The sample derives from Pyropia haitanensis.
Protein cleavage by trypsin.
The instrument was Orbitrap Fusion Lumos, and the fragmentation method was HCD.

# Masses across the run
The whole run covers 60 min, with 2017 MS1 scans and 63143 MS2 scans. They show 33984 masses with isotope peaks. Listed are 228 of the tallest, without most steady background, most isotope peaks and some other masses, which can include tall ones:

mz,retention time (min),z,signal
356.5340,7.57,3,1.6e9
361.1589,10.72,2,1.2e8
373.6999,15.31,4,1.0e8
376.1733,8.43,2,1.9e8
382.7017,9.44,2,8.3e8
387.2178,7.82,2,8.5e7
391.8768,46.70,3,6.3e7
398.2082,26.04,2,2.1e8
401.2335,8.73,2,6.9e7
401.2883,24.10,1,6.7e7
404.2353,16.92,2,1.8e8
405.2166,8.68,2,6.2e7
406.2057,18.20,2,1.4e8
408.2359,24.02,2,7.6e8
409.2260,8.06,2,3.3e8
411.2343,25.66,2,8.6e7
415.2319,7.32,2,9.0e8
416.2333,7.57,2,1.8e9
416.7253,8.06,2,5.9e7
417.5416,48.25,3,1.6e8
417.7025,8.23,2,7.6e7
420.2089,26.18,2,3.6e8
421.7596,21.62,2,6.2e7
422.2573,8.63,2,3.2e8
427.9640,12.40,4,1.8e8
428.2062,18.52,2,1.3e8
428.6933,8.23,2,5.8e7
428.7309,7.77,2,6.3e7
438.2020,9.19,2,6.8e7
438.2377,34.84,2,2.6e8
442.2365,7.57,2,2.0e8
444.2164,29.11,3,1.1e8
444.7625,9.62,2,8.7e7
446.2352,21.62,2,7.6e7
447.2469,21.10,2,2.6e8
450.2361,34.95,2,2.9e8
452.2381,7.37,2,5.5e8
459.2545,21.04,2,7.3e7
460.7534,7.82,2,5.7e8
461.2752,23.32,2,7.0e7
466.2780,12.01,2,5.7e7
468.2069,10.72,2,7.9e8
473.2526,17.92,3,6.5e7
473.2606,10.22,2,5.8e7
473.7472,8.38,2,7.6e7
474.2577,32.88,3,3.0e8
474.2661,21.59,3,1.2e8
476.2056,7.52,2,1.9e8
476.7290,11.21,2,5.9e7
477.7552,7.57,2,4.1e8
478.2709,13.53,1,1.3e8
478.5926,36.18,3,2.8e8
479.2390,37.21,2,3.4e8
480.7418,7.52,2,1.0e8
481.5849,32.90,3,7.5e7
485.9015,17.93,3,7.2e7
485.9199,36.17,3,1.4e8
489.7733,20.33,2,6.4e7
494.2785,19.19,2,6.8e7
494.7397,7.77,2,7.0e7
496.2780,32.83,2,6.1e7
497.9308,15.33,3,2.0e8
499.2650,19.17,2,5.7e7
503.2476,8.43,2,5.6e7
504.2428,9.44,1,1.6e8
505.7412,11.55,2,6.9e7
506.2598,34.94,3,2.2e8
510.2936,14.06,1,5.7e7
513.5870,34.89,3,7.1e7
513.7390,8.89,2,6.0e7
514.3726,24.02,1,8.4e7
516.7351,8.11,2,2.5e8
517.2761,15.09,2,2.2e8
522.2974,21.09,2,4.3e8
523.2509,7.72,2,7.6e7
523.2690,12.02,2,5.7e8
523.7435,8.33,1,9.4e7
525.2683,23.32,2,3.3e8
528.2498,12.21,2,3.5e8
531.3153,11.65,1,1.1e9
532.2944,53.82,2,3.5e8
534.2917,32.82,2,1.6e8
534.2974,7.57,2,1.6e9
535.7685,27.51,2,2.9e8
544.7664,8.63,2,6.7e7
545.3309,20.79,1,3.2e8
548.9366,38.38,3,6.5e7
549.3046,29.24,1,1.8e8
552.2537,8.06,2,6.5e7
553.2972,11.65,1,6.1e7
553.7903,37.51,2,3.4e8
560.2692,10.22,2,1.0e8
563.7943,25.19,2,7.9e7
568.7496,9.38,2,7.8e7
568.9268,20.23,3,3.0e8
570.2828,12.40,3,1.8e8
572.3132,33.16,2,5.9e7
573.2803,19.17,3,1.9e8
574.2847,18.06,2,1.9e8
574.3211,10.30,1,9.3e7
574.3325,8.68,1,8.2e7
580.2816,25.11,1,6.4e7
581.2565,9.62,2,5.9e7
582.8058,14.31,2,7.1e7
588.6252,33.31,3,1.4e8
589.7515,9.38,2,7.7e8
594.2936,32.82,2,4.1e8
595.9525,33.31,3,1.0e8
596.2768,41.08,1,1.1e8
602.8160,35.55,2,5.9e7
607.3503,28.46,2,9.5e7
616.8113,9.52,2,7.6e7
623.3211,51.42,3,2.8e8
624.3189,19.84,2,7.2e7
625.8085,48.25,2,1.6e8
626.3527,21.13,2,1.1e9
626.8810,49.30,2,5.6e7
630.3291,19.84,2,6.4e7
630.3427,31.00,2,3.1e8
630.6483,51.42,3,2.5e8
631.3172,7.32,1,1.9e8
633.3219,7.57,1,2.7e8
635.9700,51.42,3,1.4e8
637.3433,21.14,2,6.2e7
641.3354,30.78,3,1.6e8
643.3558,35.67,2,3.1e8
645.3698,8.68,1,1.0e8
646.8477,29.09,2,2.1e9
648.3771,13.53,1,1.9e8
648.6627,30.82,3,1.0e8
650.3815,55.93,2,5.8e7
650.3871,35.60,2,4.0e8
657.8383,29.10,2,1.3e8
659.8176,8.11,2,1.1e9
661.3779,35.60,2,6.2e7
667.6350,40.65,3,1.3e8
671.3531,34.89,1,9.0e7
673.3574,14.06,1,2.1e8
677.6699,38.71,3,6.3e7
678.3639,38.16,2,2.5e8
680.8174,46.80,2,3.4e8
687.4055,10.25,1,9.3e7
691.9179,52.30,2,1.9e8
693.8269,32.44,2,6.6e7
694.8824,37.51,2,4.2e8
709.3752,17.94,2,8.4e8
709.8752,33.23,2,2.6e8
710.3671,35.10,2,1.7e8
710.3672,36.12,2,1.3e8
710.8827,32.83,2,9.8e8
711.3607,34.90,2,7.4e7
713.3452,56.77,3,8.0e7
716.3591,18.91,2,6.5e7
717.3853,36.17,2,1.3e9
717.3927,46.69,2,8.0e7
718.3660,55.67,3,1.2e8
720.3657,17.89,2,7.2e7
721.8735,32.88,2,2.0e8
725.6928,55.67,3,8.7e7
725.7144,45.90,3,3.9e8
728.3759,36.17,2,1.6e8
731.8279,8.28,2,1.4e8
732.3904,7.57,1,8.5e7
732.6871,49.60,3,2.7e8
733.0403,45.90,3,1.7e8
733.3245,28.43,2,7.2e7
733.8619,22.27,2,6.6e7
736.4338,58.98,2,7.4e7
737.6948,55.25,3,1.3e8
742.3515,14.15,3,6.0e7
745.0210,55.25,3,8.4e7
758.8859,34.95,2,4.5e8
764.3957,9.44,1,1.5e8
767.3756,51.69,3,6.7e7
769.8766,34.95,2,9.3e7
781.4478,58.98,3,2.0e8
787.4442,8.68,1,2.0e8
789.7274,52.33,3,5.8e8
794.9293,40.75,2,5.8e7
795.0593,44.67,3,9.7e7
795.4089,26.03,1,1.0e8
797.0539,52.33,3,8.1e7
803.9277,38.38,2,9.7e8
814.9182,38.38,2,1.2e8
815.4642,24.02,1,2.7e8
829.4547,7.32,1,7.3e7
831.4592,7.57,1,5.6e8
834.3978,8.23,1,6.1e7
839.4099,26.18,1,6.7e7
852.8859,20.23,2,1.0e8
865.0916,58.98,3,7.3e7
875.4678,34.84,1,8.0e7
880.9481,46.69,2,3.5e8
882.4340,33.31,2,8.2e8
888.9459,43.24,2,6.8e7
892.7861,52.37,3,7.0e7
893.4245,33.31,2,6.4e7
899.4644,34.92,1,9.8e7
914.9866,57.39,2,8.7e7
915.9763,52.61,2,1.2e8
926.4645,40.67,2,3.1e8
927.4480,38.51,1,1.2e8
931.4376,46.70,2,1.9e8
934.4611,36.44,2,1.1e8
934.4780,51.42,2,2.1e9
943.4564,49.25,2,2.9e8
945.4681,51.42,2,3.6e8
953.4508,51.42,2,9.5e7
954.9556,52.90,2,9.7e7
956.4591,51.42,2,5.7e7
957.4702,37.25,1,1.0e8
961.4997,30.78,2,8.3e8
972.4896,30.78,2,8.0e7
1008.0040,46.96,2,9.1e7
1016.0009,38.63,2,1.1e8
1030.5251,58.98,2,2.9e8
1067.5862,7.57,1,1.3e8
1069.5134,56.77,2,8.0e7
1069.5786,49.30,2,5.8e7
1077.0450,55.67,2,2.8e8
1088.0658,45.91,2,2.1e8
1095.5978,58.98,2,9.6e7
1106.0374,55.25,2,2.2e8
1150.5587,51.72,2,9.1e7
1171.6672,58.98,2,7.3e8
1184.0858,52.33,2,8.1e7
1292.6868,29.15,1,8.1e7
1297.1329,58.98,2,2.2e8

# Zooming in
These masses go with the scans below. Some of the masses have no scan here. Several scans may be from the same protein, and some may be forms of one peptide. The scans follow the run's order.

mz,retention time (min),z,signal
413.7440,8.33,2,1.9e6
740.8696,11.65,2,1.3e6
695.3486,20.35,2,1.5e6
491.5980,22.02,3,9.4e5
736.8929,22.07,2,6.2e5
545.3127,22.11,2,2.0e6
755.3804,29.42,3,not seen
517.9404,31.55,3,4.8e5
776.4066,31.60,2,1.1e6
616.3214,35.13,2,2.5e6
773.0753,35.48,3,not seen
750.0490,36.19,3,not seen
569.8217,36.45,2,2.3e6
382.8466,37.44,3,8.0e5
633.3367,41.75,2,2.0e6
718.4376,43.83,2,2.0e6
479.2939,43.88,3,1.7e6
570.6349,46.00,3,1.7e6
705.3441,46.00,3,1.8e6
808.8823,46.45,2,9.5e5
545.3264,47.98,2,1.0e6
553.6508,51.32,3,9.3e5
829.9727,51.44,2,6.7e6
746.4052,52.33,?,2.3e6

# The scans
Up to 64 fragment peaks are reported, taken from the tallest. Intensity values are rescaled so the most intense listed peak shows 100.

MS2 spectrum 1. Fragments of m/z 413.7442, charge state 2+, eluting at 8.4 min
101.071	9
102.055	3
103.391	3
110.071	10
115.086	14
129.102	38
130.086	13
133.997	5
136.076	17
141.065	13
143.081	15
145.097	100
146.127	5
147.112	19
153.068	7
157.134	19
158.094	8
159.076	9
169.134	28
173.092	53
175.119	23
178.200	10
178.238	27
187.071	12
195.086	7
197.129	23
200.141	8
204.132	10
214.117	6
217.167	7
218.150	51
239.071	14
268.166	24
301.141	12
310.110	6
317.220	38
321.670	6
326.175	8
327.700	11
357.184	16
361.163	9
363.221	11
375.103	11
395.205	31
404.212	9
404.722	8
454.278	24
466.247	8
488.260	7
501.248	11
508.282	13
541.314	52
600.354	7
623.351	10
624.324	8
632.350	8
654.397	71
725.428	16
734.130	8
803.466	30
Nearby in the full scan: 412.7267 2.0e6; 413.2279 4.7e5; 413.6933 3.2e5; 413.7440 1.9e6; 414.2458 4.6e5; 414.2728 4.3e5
Interpretation: TALSHGLK (confidence 99%)
Protein: Triosephosphate isomerase (K7WKJ3, Pyropia haitanensis)
Assigned peaks: [(145.097, "a2"), (654.397, "y6"), (173.092, "b2"), (541.314, "y5"), (129.102, "y1-18"), (317.220, "y3"), (395.205, "internal LSHG"), (454.278, "y4"), (268.166, "b3-18"), (147.112, "y1"), (725.428, "y7"), (130.086, "y1-17"), (363.221, "y7^2"), (327.700, "y6^2"), (110.071, "immonium H")]

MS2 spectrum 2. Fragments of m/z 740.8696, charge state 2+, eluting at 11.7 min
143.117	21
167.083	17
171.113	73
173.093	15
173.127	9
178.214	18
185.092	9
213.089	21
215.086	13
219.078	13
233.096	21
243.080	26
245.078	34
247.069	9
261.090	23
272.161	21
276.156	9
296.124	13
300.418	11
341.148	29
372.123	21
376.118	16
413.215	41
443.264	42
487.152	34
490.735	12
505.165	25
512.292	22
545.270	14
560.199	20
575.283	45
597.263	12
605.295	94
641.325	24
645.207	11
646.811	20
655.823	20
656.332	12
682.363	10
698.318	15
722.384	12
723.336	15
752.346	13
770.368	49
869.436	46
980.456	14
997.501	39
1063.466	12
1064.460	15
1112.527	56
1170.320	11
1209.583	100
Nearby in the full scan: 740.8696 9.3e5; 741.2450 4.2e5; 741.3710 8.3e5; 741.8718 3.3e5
Interpretation: VATPDQVEEVHEK (confidence 99%)
Protein: Triosephosphate isomerase (K7WKJ3, Pyropia haitanensis)
Assigned peaks: [(1209.583, "y10"), (605.295, "y10^2"), (171.113, "b2"), (1112.527, "y9"), (770.368, "y6"), (869.436, "y7"), (413.215, "y3"), (997.501, "y8"), (341.148, "internal PDQ"), (641.325, "y5"), (512.292, "y4"), (213.089, "internal PD"), (272.161, "b3"), (143.117, "a2"), (655.823, "y11^2"), (646.811, "y11-18^2"), (173.093, "internal AT"), (980.456, "y8-17"), (752.346, "y6-18"), (490.735, "y8-17^2"), (185.092, "internal PD-28"), (276.156, "y2")]

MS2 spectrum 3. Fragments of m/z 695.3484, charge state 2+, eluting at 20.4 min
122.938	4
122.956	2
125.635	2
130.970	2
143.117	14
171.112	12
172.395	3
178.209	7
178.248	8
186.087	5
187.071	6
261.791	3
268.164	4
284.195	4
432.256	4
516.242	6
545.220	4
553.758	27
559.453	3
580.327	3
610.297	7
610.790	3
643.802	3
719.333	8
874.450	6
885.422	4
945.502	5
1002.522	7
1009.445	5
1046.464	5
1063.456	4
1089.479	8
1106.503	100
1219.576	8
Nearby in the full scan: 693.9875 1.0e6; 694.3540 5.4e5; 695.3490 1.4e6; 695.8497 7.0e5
Interpretation: unknown

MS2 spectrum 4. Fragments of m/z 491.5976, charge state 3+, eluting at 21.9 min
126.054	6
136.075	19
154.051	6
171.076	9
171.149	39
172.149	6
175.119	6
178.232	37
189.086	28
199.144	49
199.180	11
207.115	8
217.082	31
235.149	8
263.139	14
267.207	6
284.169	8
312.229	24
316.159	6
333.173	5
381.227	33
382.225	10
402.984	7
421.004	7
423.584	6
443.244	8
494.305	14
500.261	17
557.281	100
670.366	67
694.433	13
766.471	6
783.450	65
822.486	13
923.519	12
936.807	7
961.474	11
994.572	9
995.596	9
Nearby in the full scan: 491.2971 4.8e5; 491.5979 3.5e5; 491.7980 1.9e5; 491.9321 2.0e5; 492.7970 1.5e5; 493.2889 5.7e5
Interpretation: SEVYATGATVLPHK (confidence 99%)
Protein: Uncharacterized protein (I4F81_007664, A0ACC3C486, Pyropia yezoensis)
Assigned peaks: [(381.227, "y3"), (217.082, "b2"), (189.086, "a2"), (136.075, "immonium Y"), (494.305, "y4"), (822.486, "y8"), (694.433, "y6"), (923.519, "y9"), (961.474, "b10-18"), (994.572, "y10"), (284.169, "y2")]

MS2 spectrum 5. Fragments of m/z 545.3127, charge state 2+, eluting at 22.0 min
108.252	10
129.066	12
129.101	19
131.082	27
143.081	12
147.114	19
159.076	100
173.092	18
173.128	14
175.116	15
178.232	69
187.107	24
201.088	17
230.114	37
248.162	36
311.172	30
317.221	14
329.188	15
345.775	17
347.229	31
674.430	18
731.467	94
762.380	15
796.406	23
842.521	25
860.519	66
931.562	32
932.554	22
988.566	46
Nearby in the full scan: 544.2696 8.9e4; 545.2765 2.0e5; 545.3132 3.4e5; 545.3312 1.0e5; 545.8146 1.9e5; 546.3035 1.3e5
Interpretation: TGAEGTLLVTK (confidence 99%)
Protein: Uncharacterized protein (I4F81_007664, A0ACC3C486, Pyropia yezoensis)
Assigned peaks: [(159.076, "b2"), (731.467, "y7"), (860.519, "y8"), (988.566, "y10"), (230.114, "b3"), (248.162, "y2"), (931.562, "y9"), (347.229, "y3"), (131.082, "a2"), (147.114, "y1"), (129.101, "y1-18"), (173.092, "internal AE-28"), (201.088, "internal AE"), (129.066, "internal GA")]

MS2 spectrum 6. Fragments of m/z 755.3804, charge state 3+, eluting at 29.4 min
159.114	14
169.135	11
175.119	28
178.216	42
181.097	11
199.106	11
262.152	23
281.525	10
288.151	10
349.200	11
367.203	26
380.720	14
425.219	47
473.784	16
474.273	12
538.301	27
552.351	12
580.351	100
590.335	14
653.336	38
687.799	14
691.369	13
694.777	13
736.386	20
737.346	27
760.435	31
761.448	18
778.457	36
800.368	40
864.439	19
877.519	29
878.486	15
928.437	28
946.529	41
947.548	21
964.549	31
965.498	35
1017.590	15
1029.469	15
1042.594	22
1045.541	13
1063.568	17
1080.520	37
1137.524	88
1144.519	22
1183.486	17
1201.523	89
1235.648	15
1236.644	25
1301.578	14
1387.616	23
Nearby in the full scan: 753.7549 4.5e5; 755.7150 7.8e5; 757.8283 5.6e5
Interpretation: KPSAPVPTVSVGDTQM(ox)DIYSR (confidence 99%)
Protein: Uncharacterized protein (I4F81_007564, A0ACC3C4E2, Pyropia yezoensis)
Assigned peaks: [(580.351, "b6"), (1201.523, "y10"), (1137.524, "y10-64"), (425.219, "y3"), (946.529, "b10-18"), (800.368, "y6"), (653.336, "y5"), (778.457, "b8"), (760.435, "b8-18"), (964.549, "b10"), (877.519, "b9"), (928.437, "y7"), (175.119, "y1"), (538.301, "y4"), (367.203, "b4-17"), (1387.616, "y12"), (262.152, "y2"), (1144.519, "y9"), (1183.486, "y10-18"), (1029.469, "y8"), (1235.648, "b13"), (380.720, "b8-18^2"), (474.273, "b10-17^2"), (552.351, "a6")]

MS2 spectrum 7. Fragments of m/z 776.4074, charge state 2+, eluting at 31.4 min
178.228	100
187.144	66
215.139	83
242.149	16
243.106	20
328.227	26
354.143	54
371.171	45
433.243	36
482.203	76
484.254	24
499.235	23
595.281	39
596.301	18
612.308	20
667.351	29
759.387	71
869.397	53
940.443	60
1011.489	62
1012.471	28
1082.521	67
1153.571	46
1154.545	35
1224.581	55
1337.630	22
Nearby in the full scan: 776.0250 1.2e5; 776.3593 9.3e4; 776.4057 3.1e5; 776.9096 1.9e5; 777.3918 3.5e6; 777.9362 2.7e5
Interpretation: TLIAAAAASDAYGAGTK (confidence 99%)
Protein: Uncharacterized protein (I4F81_001984, A0ACC3BN86, Pyropia yezoensis)
Assigned peaks: [(215.139, "b2"), (1082.521, "y12"), (187.144, "a2"), (1011.489, "y11"), (940.443, "y10"), (1224.581, "y14"), (869.397, "y9"), (1153.571, "y13"), (433.243, "y5"), (667.351, "y7"), (328.227, "b3"), (596.301, "y6")]

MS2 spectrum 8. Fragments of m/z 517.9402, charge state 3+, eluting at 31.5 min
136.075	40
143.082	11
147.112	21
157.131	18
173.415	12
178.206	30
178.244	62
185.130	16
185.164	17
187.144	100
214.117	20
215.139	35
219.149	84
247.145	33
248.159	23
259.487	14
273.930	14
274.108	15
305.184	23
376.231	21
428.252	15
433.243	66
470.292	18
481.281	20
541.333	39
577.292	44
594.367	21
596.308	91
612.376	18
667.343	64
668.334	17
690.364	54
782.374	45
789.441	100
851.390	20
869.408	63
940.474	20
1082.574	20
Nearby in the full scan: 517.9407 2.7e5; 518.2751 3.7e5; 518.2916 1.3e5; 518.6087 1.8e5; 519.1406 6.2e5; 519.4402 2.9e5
Same neutral mass as scan 7, at another charge and at about the same time. Shared peaks include that scan's b2, y5, y6, y7 and y9.
Interpretation: TLIAAAAASDAYGAGTK (confidence 99%)
Protein: Uncharacterized protein (I4F81_001984, A0ACC3BN86, Pyropia yezoensis)
Assigned peaks: [(187.144, "a2"), (596.308, "y6"), (433.243, "y5"), (667.343, "y7"), (869.408, "y9"), (782.374, "y8"), (136.075, "immonium Y"), (541.333, "b6"), (215.139, "b2"), (305.184, "y3"), (248.159, "y2"), (594.367, "b7-18"), (147.112, "y1"), (851.390, "y9-18"), (470.292, "b5"), (612.376, "b7"), (185.130, "internal IA"), (143.082, "internal AA")]

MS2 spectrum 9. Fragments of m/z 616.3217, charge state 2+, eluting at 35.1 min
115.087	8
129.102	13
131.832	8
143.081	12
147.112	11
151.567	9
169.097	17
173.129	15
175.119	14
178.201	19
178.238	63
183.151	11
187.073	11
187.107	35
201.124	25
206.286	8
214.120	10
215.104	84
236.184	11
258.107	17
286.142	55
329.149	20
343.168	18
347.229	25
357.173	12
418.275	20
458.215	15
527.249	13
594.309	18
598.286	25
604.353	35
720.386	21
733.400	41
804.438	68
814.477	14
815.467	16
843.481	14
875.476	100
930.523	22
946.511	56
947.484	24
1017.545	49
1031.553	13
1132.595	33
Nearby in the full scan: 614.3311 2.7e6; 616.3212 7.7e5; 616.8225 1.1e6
Interpretation: VDAAAAEWASLK (confidence 99%)
Protein: Uncharacterized protein (I4F81_000615, A0ACC3BJ86, Pyropia yezoensis)
Assigned peaks: [(875.476, "y8"), (215.104, "b2"), (804.438, "y7"), (946.511, "y9"), (286.142, "b3"), (1017.545, "y10"), (733.400, "y6"), (187.107, "a2"), (604.353, "y5"), (1132.595, "y11"), (347.229, "y3"), (201.124, "internal SL"), (329.149, "internal DAAA"), (418.275, "y4"), (173.129, "internal SL-28"), (129.102, "y1-18"), (143.081, "internal AA"), (357.173, "b4"), (187.073, "internal DA"), (147.112, "y1"), (214.120, "internal AAA"), (115.087, "internal AA-28")]

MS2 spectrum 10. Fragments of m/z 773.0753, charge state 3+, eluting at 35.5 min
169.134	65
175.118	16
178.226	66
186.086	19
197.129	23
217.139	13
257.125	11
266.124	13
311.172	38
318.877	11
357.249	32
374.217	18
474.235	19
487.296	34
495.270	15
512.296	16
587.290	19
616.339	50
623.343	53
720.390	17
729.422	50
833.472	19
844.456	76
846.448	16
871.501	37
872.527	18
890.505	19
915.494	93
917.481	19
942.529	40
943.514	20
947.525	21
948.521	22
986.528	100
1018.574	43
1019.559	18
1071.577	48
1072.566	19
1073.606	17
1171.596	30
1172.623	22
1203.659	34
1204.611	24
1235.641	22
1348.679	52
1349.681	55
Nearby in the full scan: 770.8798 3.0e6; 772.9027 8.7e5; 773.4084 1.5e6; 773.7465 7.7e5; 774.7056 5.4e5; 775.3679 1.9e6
Interpretation: IMIHQPLGGAQGQAADIEIQAR (confidence 99%)
Protein: Uncharacterized protein (I4F81_007564, A0ACC3C4E2, Pyropia yezoensis)
Assigned peaks: [(986.528, "y9"), (915.494, "y8"), (844.456, "y7"), (623.343, "b5"), (616.339, "y5"), (729.422, "y6"), (487.296, "y4"), (1171.596, "y11"), (948.521, "b9 isotope"), (947.525, "b9"), (890.505, "b8"), (186.086, "internal QG"), (833.472, "b7"), (374.217, "y3"), (720.390, "b6"), (175.118, "y1"), (495.270, "b4"), (217.139, "a2"), (266.124, "internal HQ"), (257.125, "internal GAQ")]

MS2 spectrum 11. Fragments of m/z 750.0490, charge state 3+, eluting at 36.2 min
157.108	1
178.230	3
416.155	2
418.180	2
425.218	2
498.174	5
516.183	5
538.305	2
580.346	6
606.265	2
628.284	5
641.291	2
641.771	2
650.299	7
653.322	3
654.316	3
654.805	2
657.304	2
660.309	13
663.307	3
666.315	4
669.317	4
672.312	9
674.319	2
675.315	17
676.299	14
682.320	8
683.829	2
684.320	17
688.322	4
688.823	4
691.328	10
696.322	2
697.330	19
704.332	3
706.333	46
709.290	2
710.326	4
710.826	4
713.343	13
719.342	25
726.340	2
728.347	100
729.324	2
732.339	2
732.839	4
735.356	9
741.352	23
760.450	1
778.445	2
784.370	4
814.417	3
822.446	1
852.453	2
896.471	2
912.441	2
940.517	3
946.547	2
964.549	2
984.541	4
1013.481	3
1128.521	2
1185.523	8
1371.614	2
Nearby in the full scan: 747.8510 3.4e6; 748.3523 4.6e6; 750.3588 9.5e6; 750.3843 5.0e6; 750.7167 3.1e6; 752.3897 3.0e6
Against scan 6, this peptide measures about 15.99 Da lighter. The peaks in common include that scan's b6, b8, b10, y3, y4 and y5. Shifted by that mass: that scan's y6 to 784.370, y7 to 912.441, y8 to 1013.481, y9 to 1128.521, y10 to 1185.523.
Interpretation: KPSAPVPTVSVGDTQMDIYSR (confidence 90%)
Protein: Uncharacterized protein (I4F81_007564, A0ACC3C4E2, Pyropia yezoensis)
Assigned peaks: [(1185.523, "y10"), (580.346, "b6"), (784.370, "y6"), (1013.481, "y8"), (653.322, "y5"), (946.547, "b10-18"), (425.218, "y3"), (538.305, "y4"), (912.441, "y7"), (1371.614, "y12"), (778.445, "b8"), (964.549, "b10"), (1128.521, "y9"), (760.450, "b8-18"), (157.108, "y1-18")]

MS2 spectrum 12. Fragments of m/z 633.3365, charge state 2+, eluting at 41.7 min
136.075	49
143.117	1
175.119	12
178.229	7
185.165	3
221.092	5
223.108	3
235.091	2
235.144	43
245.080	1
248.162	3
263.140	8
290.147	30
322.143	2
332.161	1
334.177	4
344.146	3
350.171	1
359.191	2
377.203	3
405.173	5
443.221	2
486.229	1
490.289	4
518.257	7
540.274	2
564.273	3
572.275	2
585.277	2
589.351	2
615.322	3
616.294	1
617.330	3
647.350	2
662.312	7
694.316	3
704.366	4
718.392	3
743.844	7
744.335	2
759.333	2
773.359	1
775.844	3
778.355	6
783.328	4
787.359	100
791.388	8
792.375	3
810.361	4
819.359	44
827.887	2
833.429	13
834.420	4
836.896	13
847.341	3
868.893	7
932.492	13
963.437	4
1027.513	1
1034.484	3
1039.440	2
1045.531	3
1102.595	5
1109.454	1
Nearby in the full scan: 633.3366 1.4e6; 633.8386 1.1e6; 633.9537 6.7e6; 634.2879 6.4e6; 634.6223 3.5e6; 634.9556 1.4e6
Interpretation: YGIVDEVIETK (confidence 99%)
Protein: Uncharacterized protein (I4F81_007564, A0ACC3C4E2, Pyropia yezoensis)
Assigned peaks: [(136.075, "immonium Y"), (932.492, "y8"), (833.429, "y7"), (1102.595, "y10"), (221.092, "b2"), (490.289, "y4"), (334.177, "b3"), (377.203, "y3"), (344.146, "internal VDE"), (718.392, "y6"), (248.162, "y2"), (589.351, "y5"), (359.191, "y3-18")]

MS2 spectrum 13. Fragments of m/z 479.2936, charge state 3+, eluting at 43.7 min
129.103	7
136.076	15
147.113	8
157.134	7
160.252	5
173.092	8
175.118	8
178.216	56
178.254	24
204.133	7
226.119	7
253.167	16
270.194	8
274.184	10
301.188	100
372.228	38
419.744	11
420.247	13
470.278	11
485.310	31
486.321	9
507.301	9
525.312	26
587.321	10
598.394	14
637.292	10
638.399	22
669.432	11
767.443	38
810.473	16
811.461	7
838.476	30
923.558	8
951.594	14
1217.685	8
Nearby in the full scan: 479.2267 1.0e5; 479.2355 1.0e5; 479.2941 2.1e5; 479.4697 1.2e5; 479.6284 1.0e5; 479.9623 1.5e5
Interpretation: LRPGTLEALLAPGK (confidence 99%)
Protein: Uncharacterized protein (I4F81_001984, A0ACC3BN86, Pyropia yezoensis)
Assigned peaks: [(301.188, "y3"), (767.443, "b7"), (372.228, "y4"), (485.310, "y5"), (838.476, "b8"), (525.312, "b5"), (638.399, "b6"), (253.167, "b2-17"), (598.394, "y6"), (669.432, "y7"), (419.744, "b8^2"), (507.301, "b5-18"), (175.118, "b3-18^2"), (147.113, "y1"), (270.194, "b2"), (129.103, "y1-18"), (204.133, "y2"), (226.119, "internal APG")]

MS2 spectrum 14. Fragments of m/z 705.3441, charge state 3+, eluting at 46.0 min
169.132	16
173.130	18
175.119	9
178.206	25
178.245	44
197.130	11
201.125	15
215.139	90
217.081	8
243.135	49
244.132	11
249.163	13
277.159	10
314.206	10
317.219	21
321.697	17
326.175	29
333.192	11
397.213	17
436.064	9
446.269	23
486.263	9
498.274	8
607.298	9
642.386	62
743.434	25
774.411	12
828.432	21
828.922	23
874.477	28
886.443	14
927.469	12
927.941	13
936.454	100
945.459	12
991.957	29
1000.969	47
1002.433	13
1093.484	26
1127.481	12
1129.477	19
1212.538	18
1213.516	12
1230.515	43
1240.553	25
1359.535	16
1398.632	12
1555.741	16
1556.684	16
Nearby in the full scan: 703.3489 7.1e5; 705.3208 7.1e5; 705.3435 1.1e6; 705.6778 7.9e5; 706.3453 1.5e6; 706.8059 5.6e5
Interpretation: IETDTDRDFFMTPVEAVK (confidence 90%)
Protein: Uncharacterized protein (I4F81_007564, A0ACC3C4E2, Pyropia yezoensis)
Assigned peaks: [(936.454, "y16^2"), (215.139, "a2"), (642.386, "y6"), (243.135, "b2"), (1000.969, "y17^2"), (326.175, "b3-18"), (991.957, "y17-18^2"), (874.477, "y8"), (1093.484, "b9"), (743.434, "y7"), (1240.553, "b10"), (446.269, "y4"), (317.219, "y3"), (397.213, "internal PVEA"), (321.697, "y6^2"), (927.941, "y16-17^2"), (197.130, "internal PV"), (217.081, "internal TD")]

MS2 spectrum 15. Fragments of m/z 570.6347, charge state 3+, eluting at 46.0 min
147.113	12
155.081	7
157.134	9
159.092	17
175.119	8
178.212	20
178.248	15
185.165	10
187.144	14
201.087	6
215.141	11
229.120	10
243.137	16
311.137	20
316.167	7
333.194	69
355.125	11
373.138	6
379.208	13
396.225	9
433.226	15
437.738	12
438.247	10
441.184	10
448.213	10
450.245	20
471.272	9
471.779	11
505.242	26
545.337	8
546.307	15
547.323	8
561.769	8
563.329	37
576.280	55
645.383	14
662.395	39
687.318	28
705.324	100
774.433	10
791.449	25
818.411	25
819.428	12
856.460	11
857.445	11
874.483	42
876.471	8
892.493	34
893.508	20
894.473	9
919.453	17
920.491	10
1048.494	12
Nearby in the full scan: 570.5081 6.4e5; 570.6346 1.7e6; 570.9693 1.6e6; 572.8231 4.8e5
Interpretation: QLHALVETIEAGDWK (confidence 99%)
Protein: Triosephosphate isomerase (K7WKJ3, Pyropia haitanensis)
Assigned peaks: [(705.324, "y6"), (333.194, "y2"), (576.280, "y5"), (874.483, "b8-18"), (662.395, "b6"), (563.329, "b5"), (892.493, "b8"), (687.318, "y6-18"), (505.242, "y4"), (791.449, "b7"), (818.411, "y7"), (450.245, "b4"), (919.453, "y8"), (159.092, "immonium W"), (546.307, "b5-17"), (433.226, "b4-17"), (187.144, "internal TI-28"), (645.383, "b6-17"), (379.208, "b3"), (1048.494, "y9"), (147.113, "y1"), (437.738, "b8-18^2"), (215.141, "internal TI"), (448.213, "y3"), (229.120, "internal VE"), (396.225, "b7^2"), (316.167, "y2-17"), (373.138, "internal EAGD"), (201.087, "internal EA")]

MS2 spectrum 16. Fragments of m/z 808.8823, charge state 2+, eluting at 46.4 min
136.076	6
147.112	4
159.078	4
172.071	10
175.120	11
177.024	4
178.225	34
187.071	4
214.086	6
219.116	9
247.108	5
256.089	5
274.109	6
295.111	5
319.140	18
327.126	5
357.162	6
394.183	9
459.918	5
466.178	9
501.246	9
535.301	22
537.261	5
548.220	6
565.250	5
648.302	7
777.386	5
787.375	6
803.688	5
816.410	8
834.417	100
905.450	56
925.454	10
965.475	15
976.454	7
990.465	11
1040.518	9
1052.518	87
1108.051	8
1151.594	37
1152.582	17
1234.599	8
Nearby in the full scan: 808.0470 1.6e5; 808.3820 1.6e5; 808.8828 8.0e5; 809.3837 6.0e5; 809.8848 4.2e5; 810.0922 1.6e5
Interpretation: GEFMVFAPSDAAFAR selected as M+1 (confidence 99%)
Protein: Uncharacterized protein (I4F81_001984, A0ACC3BN86, Pyropia yezoensis)
Assigned peaks: [(834.417, "y8"), (1052.518, "y10"), (905.450, "y9"), (1151.594, "y11"), (535.301, "y5"), (175.120, "y1"), (816.410, "y8-18"), (187.071, "b2"), (159.078, "a2")]

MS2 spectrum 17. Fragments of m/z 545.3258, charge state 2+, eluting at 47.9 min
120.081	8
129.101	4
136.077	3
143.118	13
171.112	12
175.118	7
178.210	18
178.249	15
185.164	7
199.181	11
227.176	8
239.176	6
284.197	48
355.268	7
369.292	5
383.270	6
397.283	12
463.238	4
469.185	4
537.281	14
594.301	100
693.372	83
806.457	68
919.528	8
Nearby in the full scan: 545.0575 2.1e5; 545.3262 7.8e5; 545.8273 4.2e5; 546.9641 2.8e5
Interpretation: GLILVGGFGTR (confidence 99%)
Protein: Uncharacterized protein (I4F81_007664, A0ACC3C486, Pyropia yezoensis)
Assigned peaks: [(594.301, "y6"), (693.372, "y7"), (806.457, "y8"), (284.197, "b3"), (537.281, "y5"), (143.118, "a2"), (171.112, "b2"), (397.283, "b4"), (199.181, "internal LI-28"), (120.081, "immonium F"), (227.176, "internal LI"), (919.528, "y9"), (175.118, "y1"), (463.238, "y4-17")]

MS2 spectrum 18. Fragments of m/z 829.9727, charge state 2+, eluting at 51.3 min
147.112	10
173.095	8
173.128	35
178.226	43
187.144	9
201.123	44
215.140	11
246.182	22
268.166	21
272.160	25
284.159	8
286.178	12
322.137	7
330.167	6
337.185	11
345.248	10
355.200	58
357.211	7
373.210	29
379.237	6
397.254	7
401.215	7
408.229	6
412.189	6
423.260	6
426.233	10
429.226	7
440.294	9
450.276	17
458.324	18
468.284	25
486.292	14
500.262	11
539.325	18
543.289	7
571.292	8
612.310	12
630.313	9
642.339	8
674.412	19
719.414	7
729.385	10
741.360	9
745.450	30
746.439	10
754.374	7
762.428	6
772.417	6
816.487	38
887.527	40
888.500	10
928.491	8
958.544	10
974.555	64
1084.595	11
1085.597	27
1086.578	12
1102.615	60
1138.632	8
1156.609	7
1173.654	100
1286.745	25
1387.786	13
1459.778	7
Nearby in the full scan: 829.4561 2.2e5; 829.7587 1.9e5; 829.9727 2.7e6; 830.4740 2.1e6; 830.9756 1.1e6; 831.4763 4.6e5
Interpretation: SLATLAQSAAASELVVK (confidence 99%)
Protein: Uncharacterized protein (I4F81_000615, A0ACC3BJ86, Pyropia yezoensis)
Assigned peaks: [(1173.654, "y12"), (974.555, "y10"), (1102.615, "y11"), (355.200, "b4-18"), (201.123, "b2"), (887.527, "y9"), (816.487, "y8"), (173.128, "a2"), (745.450, "y7"), (373.210, "b4"), (1085.597, "y11-17"), (468.284, "b5-18"), (272.160, "b3"), (1286.745, "y13"), (246.182, "y2"), (268.166, "internal LAT-18"), (674.412, "y6"), (539.325, "b6-18"), (486.292, "b5"), (1387.786, "y14"), (286.178, "internal LAT"), (1084.595, "y11-18"), (215.140, "internal TL"), (345.248, "y3"), (147.112, "y1"), (187.144, "internal TL-28"), (173.095, "internal AT"), (1156.609, "y12-17"), (543.289, "y11-17^2"), (330.167, "internal SEL"), (772.417, "b8")]

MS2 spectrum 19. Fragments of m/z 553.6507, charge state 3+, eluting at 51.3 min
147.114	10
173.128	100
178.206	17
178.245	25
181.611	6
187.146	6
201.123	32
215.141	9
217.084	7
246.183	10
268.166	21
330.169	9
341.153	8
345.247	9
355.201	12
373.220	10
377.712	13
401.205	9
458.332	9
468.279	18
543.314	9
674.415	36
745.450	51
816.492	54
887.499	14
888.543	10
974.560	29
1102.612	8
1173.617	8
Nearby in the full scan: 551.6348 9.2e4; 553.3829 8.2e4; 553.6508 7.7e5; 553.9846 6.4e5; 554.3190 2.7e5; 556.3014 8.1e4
Same neutral mass as scan 18, at another charge and at about the same time. The peaks in common include that scan's y1, y2, y3, y6, y7, y8, y10 and y11.
Interpretation: SLATLAQSAAASELVVK (confidence 99%)
Protein: Uncharacterized protein (I4F81_000615, A0ACC3BJ86, Pyropia yezoensis)
Assigned peaks: [(173.128, "y3^2"), (816.492, "y8"), (745.450, "y7"), (674.415, "y6"), (201.123, "b2"), (974.560, "y10"), (468.279, "b5-18"), (355.201, "b4-18"), (246.183, "y2"), (147.114, "y1"), (373.220, "y7^2"), (401.205, "internal ASEL"), (330.169, "internal SEL"), (345.247, "y3"), (458.332, "y4"), (215.141, "internal TL"), (1102.612, "y11"), (217.084, "internal SE"), (187.146, "internal TL-28")]

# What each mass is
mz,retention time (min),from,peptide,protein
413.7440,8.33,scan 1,TALSHGLK,Triosephosphate isomerase (K7WKJ3)
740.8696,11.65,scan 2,VATPDQVEEVHEK,Triosephosphate isomerase (K7WKJ3)
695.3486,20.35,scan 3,unassigned,-
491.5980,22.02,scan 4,SEVYATGATVLPHK,Uncharacterized protein (A0ACC3C486)
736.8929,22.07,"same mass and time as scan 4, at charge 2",SEVYATGATVLPHK,Uncharacterized protein (A0ACC3C486)
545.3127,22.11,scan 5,TGAEGTLLVTK,Uncharacterized protein (A0ACC3C486)
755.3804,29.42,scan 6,KPSAPVPTVSVGDTQM(ox)DIYSR,Uncharacterized protein (A0ACC3C4E2)
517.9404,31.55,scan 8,TLIAAAAASDAYGAGTK,Uncharacterized protein (A0ACC3BN86)
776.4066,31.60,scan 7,TLIAAAAASDAYGAGTK,Uncharacterized protein (A0ACC3BN86)
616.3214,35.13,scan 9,VDAAAAEWASLK,Uncharacterized protein (A0ACC3BJ86)
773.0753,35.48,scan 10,IMIHQPLGGAQGQAADIEIQAR,Uncharacterized protein (A0ACC3C4E2)
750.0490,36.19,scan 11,KPSAPVPTVSVGDTQMDIYSR,Uncharacterized protein (A0ACC3C4E2)
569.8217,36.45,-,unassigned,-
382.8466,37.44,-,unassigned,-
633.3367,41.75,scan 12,YGIVDEVIETK,Uncharacterized protein (A0ACC3C4E2)
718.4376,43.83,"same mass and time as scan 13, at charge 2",LRPGTLEALLAPGK,Uncharacterized protein (A0ACC3BN86)
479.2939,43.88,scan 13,LRPGTLEALLAPGK,Uncharacterized protein (A0ACC3BN86)
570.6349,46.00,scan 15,QLHALVETIEAGDWK,Triosephosphate isomerase (K7WKJ3)
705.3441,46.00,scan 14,IETDTDRDFFMTPVEAVK,Uncharacterized protein (A0ACC3C4E2)
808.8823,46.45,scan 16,GEFMVFAPSDAAFAR selected as M+1,Uncharacterized protein (A0ACC3BN86)
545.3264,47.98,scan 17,GLILVGGFGTR,Uncharacterized protein (A0ACC3C486)
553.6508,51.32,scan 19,SLATLAQSAAASELVVK,Uncharacterized protein (A0ACC3BJ86)
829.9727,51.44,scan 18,SLATLAQSAAASELVVK,Uncharacterized protein (A0ACC3BJ86)
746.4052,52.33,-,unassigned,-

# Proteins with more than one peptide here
- Scans 1, 2 and 15: 3 peptides of Triosephosphate isomerase (K7WKJ3, Pyropia haitanensis). These scans cover residues 165-172, 196-210 and 227-239 of its 307 residues.
- Scans 4, 5 and 17: 3 peptides of Uncharacterized protein (I4F81_007664, A0ACC3C486, Pyropia yezoensis). These scans cover residues 3-13, 126-136 and 332-345 of its 358 residues.
- Scans 6, 10, 11, 12 and 14: 4 peptides of Uncharacterized protein (I4F81_007564, A0ACC3C4E2, Pyropia yezoensis). These scans cover residues 58-78, 175-196 and 220-248 of its 257 residues.
- Scans 7, 8, 13 and 16: 3 peptides of Uncharacterized protein (I4F81_001984, A0ACC3BN86, Pyropia yezoensis). These scans cover residues 69-114 of its 336 residues.
- Scans 9, 18 and 19: 2 peptides of Uncharacterized protein (I4F81_000615, A0ACC3BJ86, Pyropia yezoensis). These scans cover residues 7-23 and 52-63 of its 113 residues.